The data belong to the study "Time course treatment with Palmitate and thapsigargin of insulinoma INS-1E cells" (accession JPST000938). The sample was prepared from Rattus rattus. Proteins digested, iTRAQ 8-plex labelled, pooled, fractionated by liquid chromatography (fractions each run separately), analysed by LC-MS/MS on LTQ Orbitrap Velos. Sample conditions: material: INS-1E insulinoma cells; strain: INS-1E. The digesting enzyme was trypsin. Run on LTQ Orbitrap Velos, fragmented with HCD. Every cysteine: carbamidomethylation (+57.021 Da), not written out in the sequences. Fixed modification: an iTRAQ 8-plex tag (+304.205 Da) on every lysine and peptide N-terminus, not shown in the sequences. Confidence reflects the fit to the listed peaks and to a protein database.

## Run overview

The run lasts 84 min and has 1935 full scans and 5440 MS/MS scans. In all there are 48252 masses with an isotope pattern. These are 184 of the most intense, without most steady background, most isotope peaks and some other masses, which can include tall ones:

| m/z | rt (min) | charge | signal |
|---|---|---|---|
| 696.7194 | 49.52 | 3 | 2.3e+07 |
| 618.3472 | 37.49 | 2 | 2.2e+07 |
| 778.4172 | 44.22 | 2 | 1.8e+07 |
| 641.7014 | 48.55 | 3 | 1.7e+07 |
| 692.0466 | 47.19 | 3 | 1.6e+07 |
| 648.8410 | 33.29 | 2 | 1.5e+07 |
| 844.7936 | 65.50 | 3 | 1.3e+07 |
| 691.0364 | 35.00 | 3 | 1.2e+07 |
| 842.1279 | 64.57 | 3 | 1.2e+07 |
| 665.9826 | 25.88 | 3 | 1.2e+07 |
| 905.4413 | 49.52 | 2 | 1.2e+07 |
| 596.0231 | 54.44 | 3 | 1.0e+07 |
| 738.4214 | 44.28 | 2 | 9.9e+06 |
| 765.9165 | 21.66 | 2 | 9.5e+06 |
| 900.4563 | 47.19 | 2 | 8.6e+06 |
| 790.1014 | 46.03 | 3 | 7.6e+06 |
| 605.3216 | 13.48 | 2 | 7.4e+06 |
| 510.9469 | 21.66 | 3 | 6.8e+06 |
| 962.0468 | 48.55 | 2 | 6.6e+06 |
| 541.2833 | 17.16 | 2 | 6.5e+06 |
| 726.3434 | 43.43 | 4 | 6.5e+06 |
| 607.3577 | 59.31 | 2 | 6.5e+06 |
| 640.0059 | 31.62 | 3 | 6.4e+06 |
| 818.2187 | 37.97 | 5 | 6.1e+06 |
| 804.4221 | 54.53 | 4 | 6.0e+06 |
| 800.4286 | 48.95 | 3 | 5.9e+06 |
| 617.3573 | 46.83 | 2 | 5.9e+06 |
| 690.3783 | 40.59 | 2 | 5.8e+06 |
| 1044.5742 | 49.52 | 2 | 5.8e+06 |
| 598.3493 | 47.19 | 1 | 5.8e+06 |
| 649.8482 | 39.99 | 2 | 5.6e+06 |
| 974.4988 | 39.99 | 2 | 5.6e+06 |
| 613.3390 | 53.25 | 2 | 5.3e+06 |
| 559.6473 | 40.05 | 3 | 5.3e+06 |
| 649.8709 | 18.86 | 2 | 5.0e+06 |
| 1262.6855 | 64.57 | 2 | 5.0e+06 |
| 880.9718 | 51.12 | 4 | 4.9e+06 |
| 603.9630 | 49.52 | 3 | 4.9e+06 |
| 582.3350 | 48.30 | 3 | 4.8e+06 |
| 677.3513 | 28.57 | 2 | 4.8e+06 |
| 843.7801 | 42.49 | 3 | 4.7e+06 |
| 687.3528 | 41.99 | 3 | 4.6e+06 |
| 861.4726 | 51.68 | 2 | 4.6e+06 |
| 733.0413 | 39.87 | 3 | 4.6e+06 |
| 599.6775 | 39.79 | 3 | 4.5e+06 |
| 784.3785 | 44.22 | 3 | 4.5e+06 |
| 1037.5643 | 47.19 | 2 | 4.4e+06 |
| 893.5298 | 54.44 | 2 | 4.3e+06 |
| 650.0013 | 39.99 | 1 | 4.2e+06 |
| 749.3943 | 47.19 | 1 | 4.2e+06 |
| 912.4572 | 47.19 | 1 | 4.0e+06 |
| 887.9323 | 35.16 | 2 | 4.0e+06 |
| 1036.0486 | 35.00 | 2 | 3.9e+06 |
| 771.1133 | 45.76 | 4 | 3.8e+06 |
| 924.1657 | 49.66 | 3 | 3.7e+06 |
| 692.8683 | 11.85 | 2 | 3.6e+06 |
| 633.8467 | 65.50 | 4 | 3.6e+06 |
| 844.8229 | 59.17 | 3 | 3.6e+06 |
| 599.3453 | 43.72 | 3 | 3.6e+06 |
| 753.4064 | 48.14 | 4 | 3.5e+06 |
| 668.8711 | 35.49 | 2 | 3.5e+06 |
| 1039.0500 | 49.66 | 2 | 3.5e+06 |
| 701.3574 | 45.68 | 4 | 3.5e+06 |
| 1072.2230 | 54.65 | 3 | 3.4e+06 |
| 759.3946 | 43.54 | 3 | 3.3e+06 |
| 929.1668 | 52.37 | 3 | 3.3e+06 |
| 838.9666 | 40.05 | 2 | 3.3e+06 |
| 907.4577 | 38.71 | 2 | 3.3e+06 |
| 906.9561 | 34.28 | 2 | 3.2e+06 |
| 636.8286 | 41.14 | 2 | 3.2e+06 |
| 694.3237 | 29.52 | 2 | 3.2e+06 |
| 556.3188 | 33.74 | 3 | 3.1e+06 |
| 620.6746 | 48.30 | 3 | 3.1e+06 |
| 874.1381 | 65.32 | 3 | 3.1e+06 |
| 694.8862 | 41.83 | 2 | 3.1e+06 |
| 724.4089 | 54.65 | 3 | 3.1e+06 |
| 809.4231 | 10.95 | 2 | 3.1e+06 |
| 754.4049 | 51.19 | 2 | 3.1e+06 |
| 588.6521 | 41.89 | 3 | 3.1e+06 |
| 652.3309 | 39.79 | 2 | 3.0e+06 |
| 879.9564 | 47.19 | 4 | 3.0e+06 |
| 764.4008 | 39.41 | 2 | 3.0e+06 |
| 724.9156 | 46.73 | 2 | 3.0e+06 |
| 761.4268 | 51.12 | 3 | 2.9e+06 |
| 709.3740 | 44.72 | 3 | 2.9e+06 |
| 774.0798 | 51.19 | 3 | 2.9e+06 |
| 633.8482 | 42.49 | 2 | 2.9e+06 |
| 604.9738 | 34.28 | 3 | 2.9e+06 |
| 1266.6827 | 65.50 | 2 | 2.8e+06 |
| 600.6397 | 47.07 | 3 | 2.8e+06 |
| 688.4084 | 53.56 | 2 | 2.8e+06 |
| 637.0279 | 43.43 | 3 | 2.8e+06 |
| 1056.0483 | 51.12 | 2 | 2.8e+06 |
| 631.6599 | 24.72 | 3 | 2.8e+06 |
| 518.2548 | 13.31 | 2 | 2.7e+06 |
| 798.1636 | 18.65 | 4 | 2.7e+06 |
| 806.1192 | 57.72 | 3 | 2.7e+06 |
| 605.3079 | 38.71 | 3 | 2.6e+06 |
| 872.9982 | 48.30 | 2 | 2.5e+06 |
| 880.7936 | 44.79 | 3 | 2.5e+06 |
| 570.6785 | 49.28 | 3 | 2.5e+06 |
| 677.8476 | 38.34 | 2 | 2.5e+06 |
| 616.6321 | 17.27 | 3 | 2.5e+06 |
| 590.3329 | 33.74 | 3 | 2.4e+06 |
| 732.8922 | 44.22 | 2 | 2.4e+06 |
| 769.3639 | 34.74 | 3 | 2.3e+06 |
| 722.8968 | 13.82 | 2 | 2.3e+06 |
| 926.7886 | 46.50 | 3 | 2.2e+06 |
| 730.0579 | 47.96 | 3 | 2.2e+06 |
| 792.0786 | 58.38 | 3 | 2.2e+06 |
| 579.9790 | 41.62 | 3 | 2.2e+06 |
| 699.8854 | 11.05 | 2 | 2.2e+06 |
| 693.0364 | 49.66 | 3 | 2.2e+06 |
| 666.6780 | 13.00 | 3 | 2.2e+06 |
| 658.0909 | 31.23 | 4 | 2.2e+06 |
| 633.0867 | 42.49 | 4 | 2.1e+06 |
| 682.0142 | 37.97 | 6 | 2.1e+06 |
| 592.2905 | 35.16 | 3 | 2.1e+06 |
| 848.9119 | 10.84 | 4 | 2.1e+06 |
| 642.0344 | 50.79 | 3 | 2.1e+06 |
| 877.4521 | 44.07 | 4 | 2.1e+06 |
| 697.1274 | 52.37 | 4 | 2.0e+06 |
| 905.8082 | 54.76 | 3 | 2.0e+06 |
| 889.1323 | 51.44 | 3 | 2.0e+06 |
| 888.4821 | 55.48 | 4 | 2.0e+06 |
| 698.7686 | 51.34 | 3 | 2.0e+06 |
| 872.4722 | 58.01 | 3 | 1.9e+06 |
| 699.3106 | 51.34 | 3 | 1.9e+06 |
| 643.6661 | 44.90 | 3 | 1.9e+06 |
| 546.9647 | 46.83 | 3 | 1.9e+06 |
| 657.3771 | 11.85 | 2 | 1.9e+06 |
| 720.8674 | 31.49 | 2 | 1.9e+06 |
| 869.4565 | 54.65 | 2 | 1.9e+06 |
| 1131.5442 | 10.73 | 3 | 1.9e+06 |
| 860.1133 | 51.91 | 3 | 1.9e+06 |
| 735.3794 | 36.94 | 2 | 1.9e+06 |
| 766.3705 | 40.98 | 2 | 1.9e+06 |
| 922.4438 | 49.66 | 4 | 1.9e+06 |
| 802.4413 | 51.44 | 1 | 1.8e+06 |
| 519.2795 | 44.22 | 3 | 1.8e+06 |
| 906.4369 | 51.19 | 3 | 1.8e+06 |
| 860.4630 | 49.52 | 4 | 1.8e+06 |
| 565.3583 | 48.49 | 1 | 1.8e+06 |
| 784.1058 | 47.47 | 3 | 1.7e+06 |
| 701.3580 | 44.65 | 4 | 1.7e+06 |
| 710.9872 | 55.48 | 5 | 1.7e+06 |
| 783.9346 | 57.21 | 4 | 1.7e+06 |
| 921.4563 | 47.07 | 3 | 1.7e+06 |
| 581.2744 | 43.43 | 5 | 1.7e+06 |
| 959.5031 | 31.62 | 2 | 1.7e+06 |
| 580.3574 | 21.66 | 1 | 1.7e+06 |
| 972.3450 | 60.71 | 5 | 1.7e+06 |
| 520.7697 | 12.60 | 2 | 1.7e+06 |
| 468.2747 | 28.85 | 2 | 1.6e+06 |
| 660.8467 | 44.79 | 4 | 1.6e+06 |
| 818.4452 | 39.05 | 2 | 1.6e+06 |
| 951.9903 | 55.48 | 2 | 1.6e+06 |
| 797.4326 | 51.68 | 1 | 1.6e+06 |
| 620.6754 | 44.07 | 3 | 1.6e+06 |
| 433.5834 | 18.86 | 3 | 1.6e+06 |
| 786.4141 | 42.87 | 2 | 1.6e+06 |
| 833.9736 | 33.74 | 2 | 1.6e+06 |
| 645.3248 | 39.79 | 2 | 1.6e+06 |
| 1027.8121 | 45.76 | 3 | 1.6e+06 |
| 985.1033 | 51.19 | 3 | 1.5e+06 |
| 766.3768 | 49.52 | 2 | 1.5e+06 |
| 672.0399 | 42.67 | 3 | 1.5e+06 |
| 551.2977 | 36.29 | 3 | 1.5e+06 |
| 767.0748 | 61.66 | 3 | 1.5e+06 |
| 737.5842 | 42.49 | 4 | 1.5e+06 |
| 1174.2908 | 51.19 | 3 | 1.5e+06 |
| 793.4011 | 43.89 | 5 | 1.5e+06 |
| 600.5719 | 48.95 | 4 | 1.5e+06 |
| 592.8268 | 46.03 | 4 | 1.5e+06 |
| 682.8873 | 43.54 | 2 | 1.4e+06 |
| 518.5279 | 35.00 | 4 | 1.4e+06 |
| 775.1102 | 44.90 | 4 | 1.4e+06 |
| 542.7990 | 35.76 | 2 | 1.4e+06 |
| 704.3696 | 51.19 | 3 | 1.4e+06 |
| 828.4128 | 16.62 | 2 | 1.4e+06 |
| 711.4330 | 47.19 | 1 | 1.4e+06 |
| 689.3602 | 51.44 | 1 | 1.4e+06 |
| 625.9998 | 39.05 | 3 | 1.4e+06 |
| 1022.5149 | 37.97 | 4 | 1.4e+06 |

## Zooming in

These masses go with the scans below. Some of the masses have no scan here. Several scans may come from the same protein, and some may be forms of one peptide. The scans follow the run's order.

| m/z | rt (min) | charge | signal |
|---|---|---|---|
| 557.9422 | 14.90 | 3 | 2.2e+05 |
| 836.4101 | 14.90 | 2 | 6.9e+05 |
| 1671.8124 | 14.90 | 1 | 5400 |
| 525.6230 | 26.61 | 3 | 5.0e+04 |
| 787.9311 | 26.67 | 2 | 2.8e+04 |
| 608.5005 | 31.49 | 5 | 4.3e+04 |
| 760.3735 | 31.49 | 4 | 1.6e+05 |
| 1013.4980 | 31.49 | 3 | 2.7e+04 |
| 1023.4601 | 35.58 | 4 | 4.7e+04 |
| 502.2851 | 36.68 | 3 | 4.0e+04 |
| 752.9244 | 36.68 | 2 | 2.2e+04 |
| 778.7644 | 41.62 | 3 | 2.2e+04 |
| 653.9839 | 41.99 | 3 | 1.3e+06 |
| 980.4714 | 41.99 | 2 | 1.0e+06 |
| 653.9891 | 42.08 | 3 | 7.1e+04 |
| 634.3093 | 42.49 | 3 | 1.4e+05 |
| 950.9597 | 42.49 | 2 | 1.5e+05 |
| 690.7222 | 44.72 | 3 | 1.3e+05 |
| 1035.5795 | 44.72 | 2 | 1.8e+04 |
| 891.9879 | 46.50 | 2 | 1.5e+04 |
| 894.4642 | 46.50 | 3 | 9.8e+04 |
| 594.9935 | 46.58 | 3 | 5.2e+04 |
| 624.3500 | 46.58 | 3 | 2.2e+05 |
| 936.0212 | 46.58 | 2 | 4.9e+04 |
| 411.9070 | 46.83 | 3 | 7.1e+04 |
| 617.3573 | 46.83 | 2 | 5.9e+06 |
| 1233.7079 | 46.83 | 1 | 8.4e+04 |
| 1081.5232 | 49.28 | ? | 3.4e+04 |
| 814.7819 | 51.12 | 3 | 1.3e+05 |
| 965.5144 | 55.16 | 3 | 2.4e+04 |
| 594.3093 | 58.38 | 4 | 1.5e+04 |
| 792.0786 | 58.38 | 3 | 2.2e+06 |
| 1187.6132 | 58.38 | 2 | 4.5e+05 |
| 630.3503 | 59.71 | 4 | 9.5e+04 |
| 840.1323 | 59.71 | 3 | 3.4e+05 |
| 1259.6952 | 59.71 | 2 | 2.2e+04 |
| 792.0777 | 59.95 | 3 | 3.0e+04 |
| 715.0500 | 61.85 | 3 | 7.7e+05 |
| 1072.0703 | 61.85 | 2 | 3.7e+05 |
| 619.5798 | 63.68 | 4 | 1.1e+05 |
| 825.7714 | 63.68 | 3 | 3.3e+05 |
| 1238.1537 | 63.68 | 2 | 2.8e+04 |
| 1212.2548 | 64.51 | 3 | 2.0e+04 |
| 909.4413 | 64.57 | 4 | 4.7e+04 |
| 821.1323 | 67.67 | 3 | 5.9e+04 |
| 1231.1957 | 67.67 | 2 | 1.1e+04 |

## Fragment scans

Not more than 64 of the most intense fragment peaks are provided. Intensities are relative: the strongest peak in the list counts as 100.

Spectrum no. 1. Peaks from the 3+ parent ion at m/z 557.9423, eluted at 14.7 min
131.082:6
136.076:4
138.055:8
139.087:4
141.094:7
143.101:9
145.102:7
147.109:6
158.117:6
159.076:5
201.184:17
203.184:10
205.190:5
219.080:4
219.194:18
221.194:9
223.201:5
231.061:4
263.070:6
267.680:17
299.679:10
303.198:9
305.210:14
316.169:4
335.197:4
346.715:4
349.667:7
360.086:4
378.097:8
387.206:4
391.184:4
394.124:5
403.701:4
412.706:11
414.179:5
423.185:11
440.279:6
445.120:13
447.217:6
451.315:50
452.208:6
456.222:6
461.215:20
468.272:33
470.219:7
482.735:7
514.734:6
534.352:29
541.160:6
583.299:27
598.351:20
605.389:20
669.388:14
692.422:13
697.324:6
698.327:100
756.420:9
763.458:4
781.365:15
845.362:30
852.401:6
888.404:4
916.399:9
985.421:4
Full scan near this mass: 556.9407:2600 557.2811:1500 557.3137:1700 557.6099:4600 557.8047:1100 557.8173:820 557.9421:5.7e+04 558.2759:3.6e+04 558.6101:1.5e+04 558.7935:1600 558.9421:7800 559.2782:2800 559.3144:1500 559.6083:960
Call: YDDM(ox)ASAM(ox)K - 99%
Ions assigned: int(AS-CO) 131.08, imm Y 136.08, int(AS) 159.08, int(M(ox)A) 219.08, int(DD) 231.06, int(DM(ox)) 263.07, y2-CH4SO++ 267.68, y2++ 299.68, y3-CH4SO++ 303.20, whole tag 305.21, y3++ 335.20, int(DDM(ox)) 378.10, a1 440.28, y1 451.32, b1 468.27, y2-CH4SO 534.35, b2 583.30, y2 598.35, y3-CH4SO 605.39, y3 669.39, y4-CH4SO 692.42, b3 698.33, y4 756.42, y5-CH4SO 763.46, b4-CH4SO 781.37, b4 845.36, b5-CH4SO 852.40, a5 888.40, b5 916.40, b6-H2O 985.42

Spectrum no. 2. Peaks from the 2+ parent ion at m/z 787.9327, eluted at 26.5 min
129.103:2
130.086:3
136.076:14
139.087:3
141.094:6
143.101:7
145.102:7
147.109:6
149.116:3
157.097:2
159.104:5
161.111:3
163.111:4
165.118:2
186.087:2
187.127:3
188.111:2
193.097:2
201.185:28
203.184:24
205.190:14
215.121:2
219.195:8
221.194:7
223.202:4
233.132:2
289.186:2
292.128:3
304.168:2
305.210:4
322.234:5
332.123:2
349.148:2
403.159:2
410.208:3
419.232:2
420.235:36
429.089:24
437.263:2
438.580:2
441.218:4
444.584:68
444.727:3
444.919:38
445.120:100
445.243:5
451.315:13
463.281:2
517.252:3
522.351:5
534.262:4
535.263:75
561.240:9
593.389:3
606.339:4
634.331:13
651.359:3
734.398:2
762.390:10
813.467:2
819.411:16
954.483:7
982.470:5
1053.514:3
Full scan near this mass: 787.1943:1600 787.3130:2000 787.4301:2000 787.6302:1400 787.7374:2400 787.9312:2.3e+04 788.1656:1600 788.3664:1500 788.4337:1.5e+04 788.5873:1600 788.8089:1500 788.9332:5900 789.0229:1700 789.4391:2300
Call: DDVQGYAAK - 99%
Ions assigned: imm Y 136.08, int(GYA) 292.13, whole tag 305.21, int(QGY) 349.15, b1 420.24, y1 451.32, b2-H2O 517.25, y2 522.35, b2 535.26, y3 593.39, a3 606.34, b3 634.33, a4 734.40, b4 762.39, y5 813.47, b5 819.41, a6 954.48, b6 982.47, b7 1053.51

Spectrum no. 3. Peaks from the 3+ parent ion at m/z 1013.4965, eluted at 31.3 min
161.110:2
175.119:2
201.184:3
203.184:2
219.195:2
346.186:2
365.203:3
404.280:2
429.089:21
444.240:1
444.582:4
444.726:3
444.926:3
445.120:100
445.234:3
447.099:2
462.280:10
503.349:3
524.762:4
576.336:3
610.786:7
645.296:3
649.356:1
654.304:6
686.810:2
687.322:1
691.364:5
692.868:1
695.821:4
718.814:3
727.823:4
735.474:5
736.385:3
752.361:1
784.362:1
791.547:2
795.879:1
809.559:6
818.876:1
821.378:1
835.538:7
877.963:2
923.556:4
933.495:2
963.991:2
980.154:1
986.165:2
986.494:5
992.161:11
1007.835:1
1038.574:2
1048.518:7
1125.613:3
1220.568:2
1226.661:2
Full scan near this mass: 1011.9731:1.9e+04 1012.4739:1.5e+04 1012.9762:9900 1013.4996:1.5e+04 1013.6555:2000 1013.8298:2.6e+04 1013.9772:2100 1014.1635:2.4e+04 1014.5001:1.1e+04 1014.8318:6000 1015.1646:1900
Call: RDDIEDGDSM(ox)ISSATSDTGSAKR - 99%
Ions assigned: y1 175.12, b3++ 346.19, y6++ 462.28, b6++ 524.76, b2 576.34, b8++ 610.79, b9-H2O++ 645.30, y10++ 649.36, b9++ 654.30, b3 691.36, y11++ 692.87, b10-H2O++ 718.81, b10++ 727.82, y12++ 736.39, b11++ 784.36, b12-H2O++ 818.88, y6 923.56, b5 933.50, parent-CH4SO+++ 992.16, y7 1038.57, b6 1048.52, y8 1125.61, b8 1220.57, y9 1226.66

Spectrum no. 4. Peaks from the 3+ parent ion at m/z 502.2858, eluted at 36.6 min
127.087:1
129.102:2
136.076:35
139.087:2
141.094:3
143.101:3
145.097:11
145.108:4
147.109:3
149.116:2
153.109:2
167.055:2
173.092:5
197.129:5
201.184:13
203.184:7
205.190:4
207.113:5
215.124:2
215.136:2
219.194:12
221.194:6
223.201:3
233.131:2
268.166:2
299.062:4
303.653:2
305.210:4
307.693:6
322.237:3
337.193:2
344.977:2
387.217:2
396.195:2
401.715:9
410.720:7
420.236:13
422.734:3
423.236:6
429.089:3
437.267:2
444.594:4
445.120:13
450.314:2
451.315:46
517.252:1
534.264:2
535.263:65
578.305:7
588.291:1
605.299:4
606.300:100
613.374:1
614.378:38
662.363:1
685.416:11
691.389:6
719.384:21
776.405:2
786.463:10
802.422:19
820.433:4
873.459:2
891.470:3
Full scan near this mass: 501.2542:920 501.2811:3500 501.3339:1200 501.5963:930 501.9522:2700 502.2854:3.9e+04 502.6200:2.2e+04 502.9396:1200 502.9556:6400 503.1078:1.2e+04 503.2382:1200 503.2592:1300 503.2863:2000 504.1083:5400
Call: DDAITAYK - 99%
Ions assigned: imm Y 136.08, int(TA-CO) 145.10, int(TA) 173.09, int(IT-H2O) 197.13, int(IT) 215.14, whole tag 305.21, y2++ 307.69, b1 420.24, y1 451.32, b2-H2O 517.25, b2 535.26, a3 578.31, b3-H2O 588.29, b3 606.30, y2 614.38, y3 685.42, a4 691.39, b4 719.38, y4 786.46, b5-H2O 802.42, b5 820.43, b6-H2O 873.46, b6 891.47

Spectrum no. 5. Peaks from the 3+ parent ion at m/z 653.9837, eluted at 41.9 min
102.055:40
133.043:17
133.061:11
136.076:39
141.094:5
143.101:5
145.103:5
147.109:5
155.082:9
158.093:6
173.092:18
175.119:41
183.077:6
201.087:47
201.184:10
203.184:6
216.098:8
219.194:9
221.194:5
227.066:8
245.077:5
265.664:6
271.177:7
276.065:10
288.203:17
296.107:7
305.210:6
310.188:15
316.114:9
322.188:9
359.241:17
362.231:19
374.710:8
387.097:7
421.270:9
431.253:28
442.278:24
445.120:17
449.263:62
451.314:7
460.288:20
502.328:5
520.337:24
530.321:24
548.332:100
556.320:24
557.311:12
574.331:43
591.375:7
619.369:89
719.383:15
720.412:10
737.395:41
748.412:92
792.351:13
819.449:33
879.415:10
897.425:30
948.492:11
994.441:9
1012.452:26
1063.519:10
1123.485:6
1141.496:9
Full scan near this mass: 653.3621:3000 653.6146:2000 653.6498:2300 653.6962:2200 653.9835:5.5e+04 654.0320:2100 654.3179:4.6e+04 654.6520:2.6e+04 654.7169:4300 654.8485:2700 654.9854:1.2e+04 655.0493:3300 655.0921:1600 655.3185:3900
Call: GSVAEAEDCYNTALR - 99%
Ions assigned: imm E 102.06, imm C(cam) 133.04, imm Y 136.08, int(TA-H2O) 155.08, y1-NH3 158.09, int(TA) 173.09, y1 175.12, int(AE-H2O) 183.08, int(AE) 201.09, int(NT) 216.10, int(ED-H2O) 227.07, int(ED) 245.08, y2-NH3 271.18, int(DC) 276.07, y2 288.20, whole tag 305.21, int(AED) 316.11, y3 359.24, b1 362.23, a2 421.27, b2-H2O 431.25, y4-H2O 442.28, b2 449.26, y4 460.29, a3 520.34, b3-H2O 530.32, b3 548.33, y5-H2O 556.32, y5 574.33, a4 591.38, b4 619.37, y6-H2O 719.38, a5 720.41, y6 737.40, b5 748.41, b6 819.45, y7-H2O 879.42, y7 897.43, b7 948.49, y8-H2O 994.44, y8 1012.45, b8 1063.52, y9-H2O 1123.49, y9 1141.50

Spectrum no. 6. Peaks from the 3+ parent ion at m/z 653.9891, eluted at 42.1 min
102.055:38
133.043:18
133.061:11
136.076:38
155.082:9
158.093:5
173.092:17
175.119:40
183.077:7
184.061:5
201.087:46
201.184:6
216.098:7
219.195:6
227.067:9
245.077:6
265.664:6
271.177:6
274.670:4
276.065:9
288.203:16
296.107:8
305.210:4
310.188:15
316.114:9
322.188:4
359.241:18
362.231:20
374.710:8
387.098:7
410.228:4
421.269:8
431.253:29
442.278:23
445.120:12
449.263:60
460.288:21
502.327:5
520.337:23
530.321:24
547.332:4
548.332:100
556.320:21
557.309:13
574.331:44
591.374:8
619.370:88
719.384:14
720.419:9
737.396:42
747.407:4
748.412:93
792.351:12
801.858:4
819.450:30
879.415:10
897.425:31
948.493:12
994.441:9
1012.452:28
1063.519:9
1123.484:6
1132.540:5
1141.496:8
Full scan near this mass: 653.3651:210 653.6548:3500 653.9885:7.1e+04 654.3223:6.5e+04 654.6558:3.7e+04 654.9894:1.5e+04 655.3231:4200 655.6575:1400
The same precursor as scan 5 and at about the same time. Recurring here: that scan's y2, y3, y4, y5, y6, y7, y8 and y9.
Call: GSVAEAEDCYNTALR - 90%
Ions assigned: imm E 102.06, imm C(cam) 133.04, imm Y 136.08, int(TA-H2O) 155.08, y1-NH3 158.09, int(TA) 173.09, y1 175.12, int(AE-H2O) 183.08, int(AE) 201.09, int(NT) 216.10, int(ED-H2O) 227.07, int(ED) 245.08, y2-NH3 271.18, int(DC) 276.07, y2 288.20, whole tag 305.21, int(AED) 316.11, y3 359.24, b1 362.23, a2 421.27, b2-H2O 431.25, y4-H2O 442.28, b2 449.26, y4 460.29, a3 520.34, b3-H2O 530.32, b3 548.33, y5-H2O 556.32, y5-NH3 557.31, y5 574.33, a4 591.37, b4 619.37, y6-H2O 719.38, a5 720.42, y6 737.40, b5 748.41, b6 819.45, y7-H2O 879.42, y7 897.43, b7 948.49, y8-H2O 994.44, y8 1012.45, b8 1063.52, y9-H2O 1123.48, y9 1141.50

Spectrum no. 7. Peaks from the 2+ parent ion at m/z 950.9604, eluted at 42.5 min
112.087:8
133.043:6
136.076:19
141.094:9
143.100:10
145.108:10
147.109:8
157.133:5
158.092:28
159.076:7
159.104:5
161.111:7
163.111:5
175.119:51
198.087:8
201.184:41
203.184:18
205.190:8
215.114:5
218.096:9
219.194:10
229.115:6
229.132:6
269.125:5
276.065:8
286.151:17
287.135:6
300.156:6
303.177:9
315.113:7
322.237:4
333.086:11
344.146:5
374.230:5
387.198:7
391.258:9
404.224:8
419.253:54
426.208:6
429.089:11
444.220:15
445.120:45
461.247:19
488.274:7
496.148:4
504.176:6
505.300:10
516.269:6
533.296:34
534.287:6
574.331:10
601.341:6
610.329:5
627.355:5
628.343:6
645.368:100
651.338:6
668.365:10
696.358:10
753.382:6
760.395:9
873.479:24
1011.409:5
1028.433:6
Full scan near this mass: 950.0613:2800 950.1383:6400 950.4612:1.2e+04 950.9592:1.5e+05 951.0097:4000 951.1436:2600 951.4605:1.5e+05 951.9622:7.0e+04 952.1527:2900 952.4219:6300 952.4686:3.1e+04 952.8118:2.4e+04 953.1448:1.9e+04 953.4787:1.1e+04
Call: NNYGCDLDALGTGAR - 99%
Ions assigned: imm R-NH3 112.09, imm C(cam) 133.04, imm Y 136.08, y1-NH3 158.09, int(GT) 159.08, y1 175.12, int(DL) 229.12, y2-NH3 229.13, int(CD) 276.07, y3-NH3 286.15, int(GTGA) 287.14, int(LDA) 300.16, y3 303.18, int(GCD) 333.09, int(DLD) 344.15, y4-NH3 387.20, a1 391.26, y4 404.22, b1 419.25, y5-NH3 444.22, y5 461.25, int(YGCD) 496.15, int(CDLD) 504.18, a2 505.30, b2-NH3 516.27, b2 533.30, y6 574.33, y7-H2O 627.36, y7-NH3 628.34, y7 645.37, a3 668.37, b3 696.36, b4 753.38, y8 760.40, y9 873.48, b6-NH3 1011.41, b6 1028.43

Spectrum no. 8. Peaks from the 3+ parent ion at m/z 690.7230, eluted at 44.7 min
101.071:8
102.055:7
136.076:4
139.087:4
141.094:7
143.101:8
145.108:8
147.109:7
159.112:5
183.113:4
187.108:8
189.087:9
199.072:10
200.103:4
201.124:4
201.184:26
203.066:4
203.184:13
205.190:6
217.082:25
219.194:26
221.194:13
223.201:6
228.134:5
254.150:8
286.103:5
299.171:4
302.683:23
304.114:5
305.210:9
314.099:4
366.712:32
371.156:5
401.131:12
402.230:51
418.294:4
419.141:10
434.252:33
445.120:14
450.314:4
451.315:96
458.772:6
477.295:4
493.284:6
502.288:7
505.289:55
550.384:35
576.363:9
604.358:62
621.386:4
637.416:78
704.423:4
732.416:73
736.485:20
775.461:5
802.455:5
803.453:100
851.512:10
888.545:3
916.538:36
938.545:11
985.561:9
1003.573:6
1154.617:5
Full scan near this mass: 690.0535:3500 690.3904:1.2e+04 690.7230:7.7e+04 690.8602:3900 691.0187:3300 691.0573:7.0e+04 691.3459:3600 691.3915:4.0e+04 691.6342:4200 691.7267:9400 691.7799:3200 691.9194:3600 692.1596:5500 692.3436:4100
Call: EAVQALSESDVSVK - 99%
Ions assigned: imm Q 101.07, imm E 102.06, int(VS-CO) 159.11, int(LS-H2O) 183.11, int(VS) 187.11, int(SE-CO) 189.09, int(SE-H2O) 199.07, int(QA) 200.10, int(LS) 201.12, int(SD) 203.07, int(SE) 217.08, int(VQ) 228.13, int(SES-H2O) 286.10, int(AVQ) 299.17, int(SES) 304.11, whole tag 305.21, int(SESD) 419.14, b1 434.25, y1 451.32, a2 477.30, b2 505.29, y2 550.38, a3 576.36, b3 604.36, y3 637.42, a4 704.42, b4 732.42, y4 736.49, a5 775.46, b5 803.45, y5 851.51, a6 888.55, b6 916.54, y6 938.55, b7-H2O 985.56, b7 1003.57, y8 1154.62

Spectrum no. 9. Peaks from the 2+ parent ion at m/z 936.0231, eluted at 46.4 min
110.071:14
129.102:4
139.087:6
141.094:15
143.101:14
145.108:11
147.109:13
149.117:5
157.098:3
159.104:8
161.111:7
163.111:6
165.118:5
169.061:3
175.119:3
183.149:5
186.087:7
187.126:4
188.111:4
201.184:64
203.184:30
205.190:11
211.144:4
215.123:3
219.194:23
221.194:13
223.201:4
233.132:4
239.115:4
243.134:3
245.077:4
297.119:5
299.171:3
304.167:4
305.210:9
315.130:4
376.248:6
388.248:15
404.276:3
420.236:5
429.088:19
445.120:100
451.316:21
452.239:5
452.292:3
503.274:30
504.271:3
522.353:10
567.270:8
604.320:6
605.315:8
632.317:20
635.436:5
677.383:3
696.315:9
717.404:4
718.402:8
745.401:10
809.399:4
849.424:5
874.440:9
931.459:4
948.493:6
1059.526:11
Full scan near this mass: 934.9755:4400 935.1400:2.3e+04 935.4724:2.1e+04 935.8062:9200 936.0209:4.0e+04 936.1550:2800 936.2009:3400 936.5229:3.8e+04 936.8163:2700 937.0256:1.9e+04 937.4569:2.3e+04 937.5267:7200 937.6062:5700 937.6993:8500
Call: M(ox)DELEGQLLAK - 90%
Ions assigned: whole tag 305.21, y1 451.32, b1 452.24, b2-CH4SO 503.27, b2-CH4SO isotope 504.27, y2 522.35, b2 567.27, b3-CH4SO 632.32, y3 635.44, b3 696.32, b4-CH4SO 745.40, b4 809.40, b5-CH4SO 874.44, b6-CH4SO 931.46, b7-CH4SO 1059.53

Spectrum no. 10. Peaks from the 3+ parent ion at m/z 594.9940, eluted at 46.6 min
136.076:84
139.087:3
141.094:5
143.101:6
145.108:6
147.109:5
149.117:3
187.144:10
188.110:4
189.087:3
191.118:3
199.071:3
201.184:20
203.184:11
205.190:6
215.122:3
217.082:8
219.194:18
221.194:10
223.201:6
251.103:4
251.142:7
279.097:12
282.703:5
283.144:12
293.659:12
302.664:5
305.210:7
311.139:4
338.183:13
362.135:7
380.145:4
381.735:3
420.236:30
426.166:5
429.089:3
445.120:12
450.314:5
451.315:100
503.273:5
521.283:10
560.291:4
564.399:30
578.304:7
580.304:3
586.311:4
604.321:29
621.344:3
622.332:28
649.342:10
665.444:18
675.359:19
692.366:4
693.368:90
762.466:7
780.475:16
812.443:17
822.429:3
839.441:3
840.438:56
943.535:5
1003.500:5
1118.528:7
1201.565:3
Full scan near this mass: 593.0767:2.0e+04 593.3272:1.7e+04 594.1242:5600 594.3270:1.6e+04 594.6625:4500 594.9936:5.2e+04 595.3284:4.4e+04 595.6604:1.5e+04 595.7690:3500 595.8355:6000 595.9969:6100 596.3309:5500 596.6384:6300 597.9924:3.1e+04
Call: DTTAFYDTLK - 99%
Ions assigned: imm Y 136.08, int(DT-CO) 189.09, int(DT-H2O) 199.07, int(DT) 217.08, int(YD-CO) 251.10, int(YD) 279.10, y2++ 282.70, int(FY-CO) 283.14, whole tag 305.21, int(FY) 311.14, int(YDT-H2O) 362.14, int(YDT) 380.15, y4-H2O++ 381.74, b1 420.24, int(FYD) 426.17, y1 451.32, b2-H2O 503.27, b2 521.28, y2 564.40, b3-H2O 604.32, b3 622.33, y3 665.44, b4-H2O 675.36, b4 693.37, y4-H2O 762.47, y4 780.48, a5 812.44, b5-H2O 822.43, b5 840.44, y5 943.54, b6 1003.50, b7 1118.53, b8-H2O 1201.57

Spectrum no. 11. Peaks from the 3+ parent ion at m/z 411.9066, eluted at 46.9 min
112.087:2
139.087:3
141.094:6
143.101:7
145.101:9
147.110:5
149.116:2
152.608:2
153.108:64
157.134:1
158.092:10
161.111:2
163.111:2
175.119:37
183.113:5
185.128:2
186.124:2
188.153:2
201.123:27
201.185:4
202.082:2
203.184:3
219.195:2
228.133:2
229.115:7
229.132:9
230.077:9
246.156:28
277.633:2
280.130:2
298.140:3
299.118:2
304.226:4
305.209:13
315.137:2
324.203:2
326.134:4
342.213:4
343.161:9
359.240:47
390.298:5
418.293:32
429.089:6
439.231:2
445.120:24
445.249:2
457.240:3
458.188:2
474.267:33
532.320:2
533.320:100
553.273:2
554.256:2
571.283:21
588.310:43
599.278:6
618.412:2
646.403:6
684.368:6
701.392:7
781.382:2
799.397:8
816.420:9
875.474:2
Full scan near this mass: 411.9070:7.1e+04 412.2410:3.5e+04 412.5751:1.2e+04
Call: LDLNDLAR - 99%
Ions assigned: imm R-NH3 112.09, int(LA-CO) 157.13, y1-NH3 158.09, y1 175.12, int(LA) 185.13, int(DL-CO) 201.12, int(ND-CO) 202.08, int(LN) 228.13, int(DL) 229.12, y2-NH3 229.13, int(ND) 230.08, y2 246.16, whole tag 305.21, y3-NH3 342.21, int(DLN) 343.16, y3 359.24, a1 390.30, b1 418.29, y4-NH3 457.24, int(DLND) 458.19, y4 474.27, b2 533.32, y5-NH3 571.28, y5 588.31, a3 618.41, b3 646.40, y6-NH3 684.37, y6 701.39, y7-NH3 799.40, y7 816.42, b5 875.47

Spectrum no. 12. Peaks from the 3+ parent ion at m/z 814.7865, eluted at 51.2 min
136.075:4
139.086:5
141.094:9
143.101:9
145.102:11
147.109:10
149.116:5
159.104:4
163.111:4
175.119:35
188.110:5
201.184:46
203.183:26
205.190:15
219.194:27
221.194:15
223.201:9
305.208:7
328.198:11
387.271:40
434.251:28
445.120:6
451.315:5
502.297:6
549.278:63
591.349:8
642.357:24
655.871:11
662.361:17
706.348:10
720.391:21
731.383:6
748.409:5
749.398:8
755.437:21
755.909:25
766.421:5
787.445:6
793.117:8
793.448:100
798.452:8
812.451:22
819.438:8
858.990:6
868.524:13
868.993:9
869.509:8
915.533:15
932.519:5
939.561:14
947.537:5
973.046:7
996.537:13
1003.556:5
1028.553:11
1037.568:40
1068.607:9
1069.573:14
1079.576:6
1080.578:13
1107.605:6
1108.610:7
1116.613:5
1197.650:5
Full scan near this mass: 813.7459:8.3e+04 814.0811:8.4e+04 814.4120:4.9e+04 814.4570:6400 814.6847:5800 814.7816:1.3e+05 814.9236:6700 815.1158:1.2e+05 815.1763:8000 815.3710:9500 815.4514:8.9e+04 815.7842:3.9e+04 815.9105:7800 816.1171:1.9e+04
Call: EDISKEEALLGM(ox)DLVR - 99%
Ions assigned: y1 175.12, whole tag 305.21, y3 387.27, b1 434.25, y4 502.30, b2 549.28, b5++ 591.35, y6-CH4SO 642.36, b6++ 655.87, b3 662.36, y6 706.35, b7++ 720.39, b4-H2O 731.38, b4 749.40, y7-CH4SO 755.44, b8++ 755.91, parent-CH4SO+++ 793.45, b9++ 812.45, y7 819.44, y8-CH4SO 868.52, b10++ 868.99, b10++ isotope 869.51, y14-CH4SO++ 915.53, y8 932.52, y9-CH4SO 939.56, y14++ 947.54, y15-NH3++ 996.54, y9 1003.56, y10-CH4SO 1068.61, y11-CH4SO 1197.65

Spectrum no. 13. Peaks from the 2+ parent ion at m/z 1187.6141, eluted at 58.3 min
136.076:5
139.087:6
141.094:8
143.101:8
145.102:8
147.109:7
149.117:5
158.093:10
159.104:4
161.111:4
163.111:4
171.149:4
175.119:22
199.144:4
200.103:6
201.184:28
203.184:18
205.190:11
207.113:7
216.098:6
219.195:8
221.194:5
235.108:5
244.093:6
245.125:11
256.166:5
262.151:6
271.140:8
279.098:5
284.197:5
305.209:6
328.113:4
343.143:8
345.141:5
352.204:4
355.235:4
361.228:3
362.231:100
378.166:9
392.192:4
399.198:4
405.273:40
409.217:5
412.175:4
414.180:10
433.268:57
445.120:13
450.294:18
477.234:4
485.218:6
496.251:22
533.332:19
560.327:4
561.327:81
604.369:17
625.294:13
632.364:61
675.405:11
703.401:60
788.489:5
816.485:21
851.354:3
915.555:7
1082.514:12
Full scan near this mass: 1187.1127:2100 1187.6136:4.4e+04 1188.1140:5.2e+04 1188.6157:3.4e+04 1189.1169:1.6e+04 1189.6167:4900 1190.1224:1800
Call: GAQAAIVVYDITNEESFSR - 99%
Ions assigned: imm Y 136.08, y1-NH3 158.09, int(VV-CO) 171.15, y1 175.12, int(VV) 199.14, int(AQ) 200.10, int(SF-CO) 207.11, int(TN) 216.10, int(SF) 235.11, int(NE) 244.09, y2-NH3 245.13, int(AAI) 256.17, y2 262.15, int(AQA) 271.14, int(YD) 279.10, int(AIV) 284.20, whole tag 305.21, int(TNE) 345.14, int(AAIV) 355.24, b1 362.23, int(VYD) 378.17, y3-NH3 392.19, a2 405.27, y3 409.22, b2 433.27, int(VVYD) 477.23, y4 496.25, a3 533.33, b3 561.33, a4 604.37, y5 625.29, b4 632.36, a5 675.41, b5 703.40, a6 788.49, b6 816.49, y7-NH3 851.35, b7 915.56, y9 1082.51

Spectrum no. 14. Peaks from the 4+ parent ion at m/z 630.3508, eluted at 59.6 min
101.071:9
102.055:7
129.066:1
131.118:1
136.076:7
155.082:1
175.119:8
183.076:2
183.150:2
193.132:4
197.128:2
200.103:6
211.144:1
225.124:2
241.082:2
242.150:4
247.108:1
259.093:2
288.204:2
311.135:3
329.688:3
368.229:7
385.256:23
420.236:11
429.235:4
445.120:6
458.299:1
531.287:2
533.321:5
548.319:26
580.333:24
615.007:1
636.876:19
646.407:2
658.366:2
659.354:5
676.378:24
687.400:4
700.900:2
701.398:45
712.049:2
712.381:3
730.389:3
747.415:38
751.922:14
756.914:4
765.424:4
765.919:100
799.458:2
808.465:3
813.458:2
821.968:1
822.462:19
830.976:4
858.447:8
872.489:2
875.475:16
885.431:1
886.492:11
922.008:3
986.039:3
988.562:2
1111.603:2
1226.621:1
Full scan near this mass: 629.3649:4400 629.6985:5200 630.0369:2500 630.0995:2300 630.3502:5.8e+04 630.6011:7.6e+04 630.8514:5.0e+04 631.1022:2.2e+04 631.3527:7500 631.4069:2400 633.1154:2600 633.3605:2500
Call: DIILREDLEELQAQYPIR - 99%
Ions assigned: imm Q 101.07, imm E 102.06, imm Y 136.08, y1 175.12, int(PI-CO) 183.15, y3++ 193.13, int(QA) 200.10, int(PI) 211.14, int(EE-H2O) 241.08, int(LQ) 242.15, int(EE) 259.09, y2 288.20, y3-NH3 368.23, y3 385.26, b1 420.24, b5++ 458.30, y4-NH3 531.29, b2 533.32, y4 548.32, b7++ 580.33, b8++ 636.88, b3 646.41, y5-NH3 659.35, y5 676.38, b9++ 701.40, y6-NH3 730.39, y6 747.42, b10-H2O++ 756.91, b10++ 765.92, b11-H2O++ 813.46, b11++ 822.46, y7-NH3 858.45, y7 875.48, b12++ 886.49, b13++ 922.01, b14++ 986.04, y8 988.56

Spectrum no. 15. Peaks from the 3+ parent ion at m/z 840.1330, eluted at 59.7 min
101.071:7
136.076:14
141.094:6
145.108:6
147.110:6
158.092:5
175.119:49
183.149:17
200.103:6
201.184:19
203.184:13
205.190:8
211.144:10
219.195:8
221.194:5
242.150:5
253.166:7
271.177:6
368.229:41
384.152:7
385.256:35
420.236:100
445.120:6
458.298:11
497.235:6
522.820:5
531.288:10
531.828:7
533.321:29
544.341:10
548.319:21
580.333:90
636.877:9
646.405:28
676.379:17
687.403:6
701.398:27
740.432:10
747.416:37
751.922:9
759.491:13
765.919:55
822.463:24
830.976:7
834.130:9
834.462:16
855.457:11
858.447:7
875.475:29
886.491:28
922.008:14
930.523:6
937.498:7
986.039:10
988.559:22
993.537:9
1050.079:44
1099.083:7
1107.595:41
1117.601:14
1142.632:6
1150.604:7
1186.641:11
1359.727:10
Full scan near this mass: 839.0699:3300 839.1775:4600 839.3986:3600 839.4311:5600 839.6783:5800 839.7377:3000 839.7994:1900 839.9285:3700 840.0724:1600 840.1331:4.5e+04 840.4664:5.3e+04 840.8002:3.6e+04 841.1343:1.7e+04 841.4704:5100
The same neutral mass as scan 14, in a different charge state and at about the same time. Shared peaks include that scan's b14++, y1, y3, y4, y5, y6, y7 and y8.
Call: DIILREDLEELQAQYPIR - 99%
Ions assigned: imm Q 101.07, imm Y 136.08, y1-NH3 158.09, y1 175.12, int(PI-CO) 183.15, int(QA) 200.10, int(PI) 211.14, int(LQ) 242.15, y2-NH3 271.18, y3-NH3 368.23, y3 385.26, b1 420.24, b5++ 458.30, b6++ 522.82, y4-NH3 531.29, b2 533.32, y4 548.32, b7++ 580.33, b8++ 636.88, b3 646.41, y5 676.38, b9++ 701.40, y6 747.42, b4 759.49, b10++ 765.92, b11++ 822.46, parent-H2O+++ 834.13, parent-NH3+++ 834.46, y7-NH3 858.45, y7 875.48, b12++ 886.49, b13++ 922.01, b14++ 986.04, y8 988.56, y16++ 993.54, y17++ 1050.08, y9 1117.60, b7-NH3 1142.63, y11 1359.73

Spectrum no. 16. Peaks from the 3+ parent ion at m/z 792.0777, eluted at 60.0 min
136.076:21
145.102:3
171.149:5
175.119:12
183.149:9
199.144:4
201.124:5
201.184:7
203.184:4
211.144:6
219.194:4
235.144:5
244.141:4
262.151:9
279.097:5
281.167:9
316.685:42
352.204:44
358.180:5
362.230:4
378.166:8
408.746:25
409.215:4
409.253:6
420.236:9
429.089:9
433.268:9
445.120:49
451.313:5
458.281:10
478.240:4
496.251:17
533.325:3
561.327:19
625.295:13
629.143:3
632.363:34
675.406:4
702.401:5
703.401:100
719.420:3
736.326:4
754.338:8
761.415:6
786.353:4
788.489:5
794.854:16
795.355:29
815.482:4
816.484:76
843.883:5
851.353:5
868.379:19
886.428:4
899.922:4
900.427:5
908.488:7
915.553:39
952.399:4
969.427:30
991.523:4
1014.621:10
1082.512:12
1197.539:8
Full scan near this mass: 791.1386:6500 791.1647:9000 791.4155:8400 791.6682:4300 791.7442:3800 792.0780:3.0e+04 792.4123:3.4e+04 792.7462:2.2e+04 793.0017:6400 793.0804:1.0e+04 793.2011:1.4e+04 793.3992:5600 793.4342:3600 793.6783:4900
Same neutral mass as scan 13, at another charge, but 2 min later. Recurring here: that scan's b6, b7, y1, y2, y3, y4, y5 and y9.
Call: GAQAAIVVYDITNEESFSR - 99%
Ions assigned: imm Y 136.08, int(VV-CO) 171.15, y1 175.12, int(VV) 199.14, y2-H2O 244.14, y2 262.15, int(YD) 279.10, b1 362.23, int(VYD) 378.17, y3 409.22, b2 433.27, y4-H2O 478.24, y4 496.25, a3 533.33, b3 561.33, y5 625.30, b4 632.36, a5 675.41, b5 703.40, y6-H2O 736.33, y6 754.34, a6 788.49, b6 816.48, y7-NH3 851.35, y7 868.38, b7 915.55, y8-NH3 952.40, y8 969.43, b8 1014.62, y9 1082.51, y10 1197.54

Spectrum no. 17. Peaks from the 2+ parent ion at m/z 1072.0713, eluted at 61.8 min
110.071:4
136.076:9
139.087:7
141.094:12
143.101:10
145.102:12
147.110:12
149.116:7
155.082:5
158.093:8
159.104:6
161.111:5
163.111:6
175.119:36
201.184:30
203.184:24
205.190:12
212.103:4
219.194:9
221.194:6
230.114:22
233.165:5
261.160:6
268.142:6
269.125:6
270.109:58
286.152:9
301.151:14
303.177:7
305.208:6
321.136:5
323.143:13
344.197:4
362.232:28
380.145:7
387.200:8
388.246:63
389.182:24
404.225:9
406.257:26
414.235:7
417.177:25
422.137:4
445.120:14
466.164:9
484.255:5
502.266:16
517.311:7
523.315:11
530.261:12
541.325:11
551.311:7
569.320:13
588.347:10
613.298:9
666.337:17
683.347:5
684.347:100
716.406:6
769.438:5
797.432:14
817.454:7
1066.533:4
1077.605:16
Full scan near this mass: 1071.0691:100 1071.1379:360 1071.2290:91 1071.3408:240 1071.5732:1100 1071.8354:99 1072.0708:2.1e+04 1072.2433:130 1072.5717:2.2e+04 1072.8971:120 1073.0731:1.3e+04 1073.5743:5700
Call: TYDLPGDFLTQALTQR - 99%
Ions assigned: imm Y 136.08, y1-NH3 158.09, y1 175.12, int(PGD) 270.11, y2-NH3 286.15, int(TQA) 301.15, y2 303.18, whole tag 305.21, y3-NH3 387.20, y3 404.23, b1 406.26, int(LTQA) 414.24, int(PGDF) 417.18, y4 517.31, int(PGDFL) 530.26, a2 541.33, b2-H2O 551.31, b2 569.32, y5 588.35, b3-H2O 666.34, b3 684.35, y6 716.41, a4 769.44, b4 797.43, y7 817.45, b7 1066.53, y9 1077.61

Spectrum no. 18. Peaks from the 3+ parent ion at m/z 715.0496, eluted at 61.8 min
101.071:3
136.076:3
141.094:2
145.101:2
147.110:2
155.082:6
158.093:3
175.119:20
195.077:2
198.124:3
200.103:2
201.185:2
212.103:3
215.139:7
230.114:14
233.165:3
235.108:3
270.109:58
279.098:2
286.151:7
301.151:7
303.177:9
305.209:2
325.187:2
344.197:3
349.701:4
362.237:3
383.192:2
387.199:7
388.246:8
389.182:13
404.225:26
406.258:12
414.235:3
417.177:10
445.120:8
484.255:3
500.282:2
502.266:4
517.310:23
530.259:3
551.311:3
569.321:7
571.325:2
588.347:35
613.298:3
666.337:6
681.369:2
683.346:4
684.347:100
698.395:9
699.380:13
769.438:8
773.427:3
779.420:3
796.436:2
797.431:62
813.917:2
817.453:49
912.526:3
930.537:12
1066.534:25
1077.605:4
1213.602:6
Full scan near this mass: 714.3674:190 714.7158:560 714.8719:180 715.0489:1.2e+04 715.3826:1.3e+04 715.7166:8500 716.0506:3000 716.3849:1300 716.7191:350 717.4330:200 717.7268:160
The same neutral mass as scan 17, at another charge and at about the same time. Shared peaks include scan 17's b7, y1, y2, y3, y4, y5, y7 and y9.
Call: TYDLPGDFLTQALTQR - 99%
Ions assigned: imm Q 101.07, imm Y 136.08, int(PG) 155.08, y1-NH3 158.09, y1 175.12, int(QA) 200.10, int(TQ-H2O) 212.10, int(LT) 215.14, int(TQ) 230.11, int(PGD) 270.11, int(YD) 279.10, y2-NH3 286.15, int(TQA) 301.15, y2 303.18, whole tag 305.21, y6-H2O++ 349.70, int(DLPG) 383.19, y3-NH3 387.20, y3 404.23, b1 406.26, int(LTQA) 414.24, int(PGDF) 417.18, y4-NH3 500.28, y4 517.31, int(PGDFL) 530.26, b2-H2O 551.31, b2 569.32, y5-NH3 571.33, y5 588.35, b3-H2O 666.34, b3 684.35, y6-H2O 698.40, y6-NH3 699.38, a4 769.44, b4-H2O 779.42, b4 797.43, y7 817.45, y8-H2O 912.53, y8 930.54, b7 1066.53, y9 1077.61, b8 1213.60

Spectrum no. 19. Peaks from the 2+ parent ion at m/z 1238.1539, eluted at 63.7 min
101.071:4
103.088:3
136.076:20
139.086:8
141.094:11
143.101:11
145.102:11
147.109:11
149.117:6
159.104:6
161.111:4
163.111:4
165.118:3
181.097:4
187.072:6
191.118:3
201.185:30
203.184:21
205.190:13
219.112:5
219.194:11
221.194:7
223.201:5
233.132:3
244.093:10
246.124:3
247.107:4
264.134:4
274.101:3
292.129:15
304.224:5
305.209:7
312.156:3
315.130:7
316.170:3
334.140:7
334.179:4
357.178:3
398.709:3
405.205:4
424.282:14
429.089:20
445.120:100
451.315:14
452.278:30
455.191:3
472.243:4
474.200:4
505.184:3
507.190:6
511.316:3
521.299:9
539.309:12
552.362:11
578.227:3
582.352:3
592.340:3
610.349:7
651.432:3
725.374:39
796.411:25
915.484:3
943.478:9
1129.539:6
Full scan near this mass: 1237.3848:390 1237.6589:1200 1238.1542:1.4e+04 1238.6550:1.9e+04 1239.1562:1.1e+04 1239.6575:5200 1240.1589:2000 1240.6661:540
Call: FSADAFADQLYQYVTK - 99%
Ions assigned: imm Q 101.07, imm Y 136.08, int(SAD) 274.10, whole tag 305.21, int(ADQ) 315.13, int(DAF) 334.14, int(DQL) 357.18, int(QLY) 405.21, a1 424.28, y1 451.32, b1 452.28, int(YQY) 455.19, a2 511.32, b2-H2O 521.30, b2 539.31, y2 552.36, a3 582.35, b3-H2O 592.34, b3 610.35, y3 651.43, b4 725.37, b5 796.41, a6 915.48, b6 943.48, b8 1129.54

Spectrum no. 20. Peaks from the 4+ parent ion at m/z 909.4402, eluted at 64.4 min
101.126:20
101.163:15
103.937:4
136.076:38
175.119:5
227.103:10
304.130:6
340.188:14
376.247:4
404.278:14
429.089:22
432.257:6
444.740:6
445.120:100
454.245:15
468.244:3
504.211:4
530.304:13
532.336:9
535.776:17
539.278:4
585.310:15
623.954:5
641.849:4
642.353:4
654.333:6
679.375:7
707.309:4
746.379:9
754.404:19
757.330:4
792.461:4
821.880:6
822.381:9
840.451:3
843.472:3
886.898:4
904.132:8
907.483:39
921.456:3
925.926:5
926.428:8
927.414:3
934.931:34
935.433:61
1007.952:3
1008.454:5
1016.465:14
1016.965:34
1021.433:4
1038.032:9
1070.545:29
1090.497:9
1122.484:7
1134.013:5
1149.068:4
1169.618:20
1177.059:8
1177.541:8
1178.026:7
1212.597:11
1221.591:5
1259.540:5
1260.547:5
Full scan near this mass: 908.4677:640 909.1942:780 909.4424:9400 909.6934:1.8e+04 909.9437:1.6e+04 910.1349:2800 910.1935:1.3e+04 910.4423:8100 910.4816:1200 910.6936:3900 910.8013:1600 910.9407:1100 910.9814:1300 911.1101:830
Call: VQM(ox)LDYVISSFYPEIQAAHTCDTDNIQR - 99%
Ions assigned: imm Y 136.08, y1 175.12, int(PEI) 340.19, b1 404.28, int(PEIQ) 468.24, int(QM(ox)LD) 504.21, y4 530.30, b2 532.34, int(PEIQA) 539.28, b3 679.38, y6 746.38, b4 792.46, y14++ 821.88, y14++ isotope 822.38, b5 907.48, y16-H2O++ 925.93, y16-NH3++ 926.43, y16++ 934.93, y16++ isotope 935.43, y17-NH3++ 1007.95, y17-NH3++ isotope 1008.45, y17++ 1016.47, y8 1021.43, b6 1070.55, y9 1122.48, b7 1169.62, y10 1259.54, y10 isotope 1260.55

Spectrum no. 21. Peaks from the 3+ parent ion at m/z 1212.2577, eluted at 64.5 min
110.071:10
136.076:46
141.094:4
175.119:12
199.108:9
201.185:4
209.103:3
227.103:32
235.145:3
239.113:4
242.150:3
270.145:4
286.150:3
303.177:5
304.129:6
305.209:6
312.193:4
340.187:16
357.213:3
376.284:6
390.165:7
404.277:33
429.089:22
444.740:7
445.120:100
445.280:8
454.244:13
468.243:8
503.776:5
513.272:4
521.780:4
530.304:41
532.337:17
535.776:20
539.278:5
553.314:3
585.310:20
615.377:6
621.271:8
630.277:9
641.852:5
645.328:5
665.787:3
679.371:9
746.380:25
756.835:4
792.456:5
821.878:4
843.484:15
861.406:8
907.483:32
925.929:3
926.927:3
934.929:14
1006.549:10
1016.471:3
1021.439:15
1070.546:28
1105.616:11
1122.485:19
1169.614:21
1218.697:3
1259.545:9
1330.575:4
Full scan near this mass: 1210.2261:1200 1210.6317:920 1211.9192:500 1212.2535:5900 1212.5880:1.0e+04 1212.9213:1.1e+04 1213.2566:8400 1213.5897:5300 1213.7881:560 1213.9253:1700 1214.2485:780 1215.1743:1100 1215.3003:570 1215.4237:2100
Same neutral mass as scan 20, in a different charge state and at about the same time. Recurring here: scan 20's y4, y6, y8, y9, y10, y14++, y16++ and y17++.
Call: VQM(ox)LDYVISSFYPEIQAAHTCDTDNIQR - 99%
Ions assigned: imm H 110.07, imm Y 136.08, y1 175.12, int(PE-CO) 199.11, int(AH) 209.10, int(PE) 227.10, int(HT) 239.11, int(IQ) 242.15, y2-NH3 286.15, y2 303.18, whole tag 305.21, int(PEI) 340.19, a1 376.28, int(YPE) 390.17, b1 404.28, int(PEIQ) 468.24, y4-NH3 513.27, y4 530.30, b2 532.34, int(PEIQA) 539.28, b3-CH4SO 615.38, y10-H2O++ 621.27, y10++ 630.28, y5 645.33, y11++ 665.79, b3 679.37, y6 746.38, y13-NH3++ 756.84, b4 792.46, y14++ 821.88, b5-CH4SO 843.48, y7 861.41, b5 907.48, y16-H2O++ 925.93, y16++ 934.93, b6-CH4SO 1006.55, y17++ 1016.47, y8 1021.44, b6 1070.55, b7-CH4SO 1105.62, y9 1122.49, b7 1169.61, b8-CH4SO 1218.70, y10 1259.55, y11 1330.58

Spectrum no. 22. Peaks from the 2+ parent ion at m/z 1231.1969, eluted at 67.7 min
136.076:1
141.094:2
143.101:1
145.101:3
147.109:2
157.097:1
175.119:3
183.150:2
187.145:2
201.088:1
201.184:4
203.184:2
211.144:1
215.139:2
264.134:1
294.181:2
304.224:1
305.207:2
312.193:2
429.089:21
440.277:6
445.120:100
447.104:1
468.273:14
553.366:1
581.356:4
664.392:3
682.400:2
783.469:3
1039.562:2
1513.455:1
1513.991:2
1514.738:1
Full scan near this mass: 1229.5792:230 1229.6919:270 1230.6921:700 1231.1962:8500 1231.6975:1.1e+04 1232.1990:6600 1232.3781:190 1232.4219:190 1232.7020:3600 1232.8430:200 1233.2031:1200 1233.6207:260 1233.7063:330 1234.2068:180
Call: YLTLEDVAELVQPSPLTLR - 90%
Ions assigned: imm Y 136.08, y1 175.12, int(PLT-H2O) 294.18, whole tag 305.21, int(PLT) 312.19, a1 440.28, b1 468.27, a2 553.37, b2 581.36, b3-H2O 664.39, b3 682.40, y7 783.47, b6 1039.56

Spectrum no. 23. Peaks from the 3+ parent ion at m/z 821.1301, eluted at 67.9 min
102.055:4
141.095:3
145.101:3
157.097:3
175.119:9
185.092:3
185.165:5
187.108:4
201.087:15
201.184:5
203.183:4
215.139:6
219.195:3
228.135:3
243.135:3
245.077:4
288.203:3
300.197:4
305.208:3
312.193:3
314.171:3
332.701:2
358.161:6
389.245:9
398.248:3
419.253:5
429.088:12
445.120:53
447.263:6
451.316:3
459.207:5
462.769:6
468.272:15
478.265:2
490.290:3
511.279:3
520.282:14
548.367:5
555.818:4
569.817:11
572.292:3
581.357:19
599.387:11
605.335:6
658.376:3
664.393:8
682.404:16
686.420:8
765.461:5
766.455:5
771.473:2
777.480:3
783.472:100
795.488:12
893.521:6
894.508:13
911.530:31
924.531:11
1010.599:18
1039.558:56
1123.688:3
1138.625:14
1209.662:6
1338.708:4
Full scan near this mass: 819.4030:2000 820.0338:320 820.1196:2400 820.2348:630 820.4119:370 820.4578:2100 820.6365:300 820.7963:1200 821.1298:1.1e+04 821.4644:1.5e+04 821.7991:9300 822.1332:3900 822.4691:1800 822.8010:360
Same neutral mass as scan 22, at another charge and at about the same time. The peaks in common include that scan's b1, b2, b3, b6, y1 and y7.
Call: YLTLEDVAELVQPSPLTLR - 99%
Ions assigned: imm E 102.06, int(PS-CO) 157.10, y1 175.12, int(PS) 185.09, int(AE) 201.09, int(LT) 215.14, int(VQ) 228.14, int(LE) 243.14, int(ED) 245.08, y2 288.20, y5++ 300.20, whole tag 305.21, int(PLT) 312.19, int(AEL) 314.17, int(LED) 358.16, y3 389.25, y8-H2O++ 447.26, int(TLED) 459.21, b1 468.27, b2 581.36, y5 599.39, b3-H2O 664.39, b3 682.40, y6 686.42, y7-H2O 765.46, y7-NH3 766.46, b4-H2O 777.48, y7 783.47, b4 795.49, y8-H2O 893.52, y8-NH3 894.51, y8 911.53, b5 924.53, y9 1010.60, b6 1039.56, y10 1123.69, b7 1138.63, b8 1209.66, b9 1338.71

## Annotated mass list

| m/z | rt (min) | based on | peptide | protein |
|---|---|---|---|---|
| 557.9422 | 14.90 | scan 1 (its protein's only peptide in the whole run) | YDDM(ox)ASAM(ox)K | Ywhah (rests on one peptide) |
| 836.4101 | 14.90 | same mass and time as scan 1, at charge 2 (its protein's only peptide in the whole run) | YDDM(ox)ASAM(ox)K | Ywhah (rests on one peptide) |
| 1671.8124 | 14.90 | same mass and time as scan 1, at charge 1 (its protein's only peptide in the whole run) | YDDM(ox)ASAM(ox)K | Ywhah (rests on one peptide) |
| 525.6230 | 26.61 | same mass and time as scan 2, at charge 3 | DDVQGYAAK | Ap2a1 |
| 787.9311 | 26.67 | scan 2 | DDVQGYAAK | Ap2a1 |
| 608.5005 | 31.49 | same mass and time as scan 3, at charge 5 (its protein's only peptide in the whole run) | RDDIEDGDSM(ox)ISSATSDTGSAKR | Protein polybromo-1 (A6KG07) (rests on one peptide) |
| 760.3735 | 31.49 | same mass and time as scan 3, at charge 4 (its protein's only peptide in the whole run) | RDDIEDGDSM(ox)ISSATSDTGSAKR | Protein polybromo-1 (A6KG07) (rests on one peptide) |
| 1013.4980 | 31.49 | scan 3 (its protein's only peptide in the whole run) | RDDIEDGDSM(ox)ISSATSDTGSAKR | Protein polybromo-1 (A6KG07) (rests on one peptide) |
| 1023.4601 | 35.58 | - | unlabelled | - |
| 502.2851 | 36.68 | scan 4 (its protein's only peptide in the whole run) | DDAITAYK | Poldip3 (rests on one peptide) |
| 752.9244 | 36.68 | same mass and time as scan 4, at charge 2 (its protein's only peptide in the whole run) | DDAITAYK | Poldip3 (rests on one peptide) |
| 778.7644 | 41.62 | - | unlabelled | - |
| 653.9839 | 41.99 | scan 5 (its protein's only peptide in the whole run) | GSVAEAEDCYNTALR | Ogt (rests on one peptide) |
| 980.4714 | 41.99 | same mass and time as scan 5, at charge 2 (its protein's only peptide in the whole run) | GSVAEAEDCYNTALR | Ogt (rests on one peptide) |
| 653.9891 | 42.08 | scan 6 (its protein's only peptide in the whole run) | GSVAEAEDCYNTALR | Ogt (rests on one peptide) |
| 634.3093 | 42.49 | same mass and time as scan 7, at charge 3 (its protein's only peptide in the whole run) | NNYGCDLDALGTGAR | Neurl4 (rests on one peptide) |
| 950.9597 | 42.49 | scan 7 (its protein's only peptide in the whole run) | NNYGCDLDALGTGAR | Neurl4 (rests on one peptide) |
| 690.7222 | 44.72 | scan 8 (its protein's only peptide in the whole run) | EAVQALSESDVSVK | Atp2c2 (rests on one peptide) |
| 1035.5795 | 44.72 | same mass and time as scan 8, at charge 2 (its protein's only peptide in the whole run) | EAVQALSESDVSVK | Atp2c2 (rests on one peptide) |
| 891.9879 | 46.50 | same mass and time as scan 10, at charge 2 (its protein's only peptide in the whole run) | DTTAFYDTLK | Atr (rests on one peptide) |
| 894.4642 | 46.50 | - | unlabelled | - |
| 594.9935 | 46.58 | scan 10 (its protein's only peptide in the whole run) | DTTAFYDTLK | Atr (rests on one peptide) |
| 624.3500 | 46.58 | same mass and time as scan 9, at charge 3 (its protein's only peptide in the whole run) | M(ox)DELEGQLLAK | Nptxr (rests on one peptide) |
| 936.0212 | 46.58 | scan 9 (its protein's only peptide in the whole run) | M(ox)DELEGQLLAK | Nptxr (rests on one peptide) |
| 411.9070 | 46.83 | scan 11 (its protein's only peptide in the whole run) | LDLNDLAR | Scgn (rests on one peptide) |
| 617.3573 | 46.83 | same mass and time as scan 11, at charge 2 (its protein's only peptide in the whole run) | LDLNDLAR | Scgn (rests on one peptide) |
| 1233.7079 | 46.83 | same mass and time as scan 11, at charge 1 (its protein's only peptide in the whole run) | LDLNDLAR | Scgn (rests on one peptide) |
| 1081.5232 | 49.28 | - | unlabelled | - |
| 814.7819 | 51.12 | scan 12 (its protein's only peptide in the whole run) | EDISKEEALLGM(ox)DLVR | Scrn3 (rests on one peptide) |
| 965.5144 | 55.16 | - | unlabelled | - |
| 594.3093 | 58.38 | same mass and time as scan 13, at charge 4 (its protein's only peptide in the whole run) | GAQAAIVVYDITNEESFSR | Rab5a (rests on one peptide) |
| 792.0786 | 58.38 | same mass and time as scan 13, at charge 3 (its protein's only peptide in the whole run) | GAQAAIVVYDITNEESFSR | Rab5a (rests on one peptide) |
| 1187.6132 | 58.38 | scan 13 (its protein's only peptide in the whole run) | GAQAAIVVYDITNEESFSR | Rab5a (rests on one peptide) |
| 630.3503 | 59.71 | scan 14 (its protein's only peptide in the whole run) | DIILREDLEELQAQYPIR | Cyb5r1 (rests on one peptide) |
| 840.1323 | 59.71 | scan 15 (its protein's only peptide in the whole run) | DIILREDLEELQAQYPIR | Cyb5r1 (rests on one peptide) |
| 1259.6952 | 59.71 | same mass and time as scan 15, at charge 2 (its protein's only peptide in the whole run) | DIILREDLEELQAQYPIR | Cyb5r1 (rests on one peptide) |
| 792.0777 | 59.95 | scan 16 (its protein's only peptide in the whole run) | GAQAAIVVYDITNEESFSR | Rab5a (rests on one peptide) |
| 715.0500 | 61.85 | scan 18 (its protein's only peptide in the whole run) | TYDLPGDFLTQALTQR | Ufl1 (rests on one peptide) |
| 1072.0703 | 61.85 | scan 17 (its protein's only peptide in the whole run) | TYDLPGDFLTQALTQR | Ufl1 (rests on one peptide) |
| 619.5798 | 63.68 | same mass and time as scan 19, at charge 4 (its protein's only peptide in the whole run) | FSADAFADQLYQYVTK | Alg2 (rests on one peptide) |
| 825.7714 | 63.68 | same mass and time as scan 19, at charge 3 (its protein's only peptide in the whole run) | FSADAFADQLYQYVTK | Alg2 (rests on one peptide) |
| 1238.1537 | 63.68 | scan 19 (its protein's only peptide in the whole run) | FSADAFADQLYQYVTK | Alg2 (rests on one peptide) |
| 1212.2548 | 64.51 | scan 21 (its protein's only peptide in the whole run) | VQM(ox)LDYVISSFYPEIQAAHTCDTDNIQR | Selenoo (rests on one peptide) |
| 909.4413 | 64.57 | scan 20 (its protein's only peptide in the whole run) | VQM(ox)LDYVISSFYPEIQAAHTCDTDNIQR | Selenoo (rests on one peptide) |
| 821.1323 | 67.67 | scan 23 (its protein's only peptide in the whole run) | YLTLEDVAELVQPSPLTLR | Tpp1 (rests on one peptide) |
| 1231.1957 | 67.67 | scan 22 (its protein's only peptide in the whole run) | YLTLEDVAELVQPSPLTLR | Tpp1 (rests on one peptide) |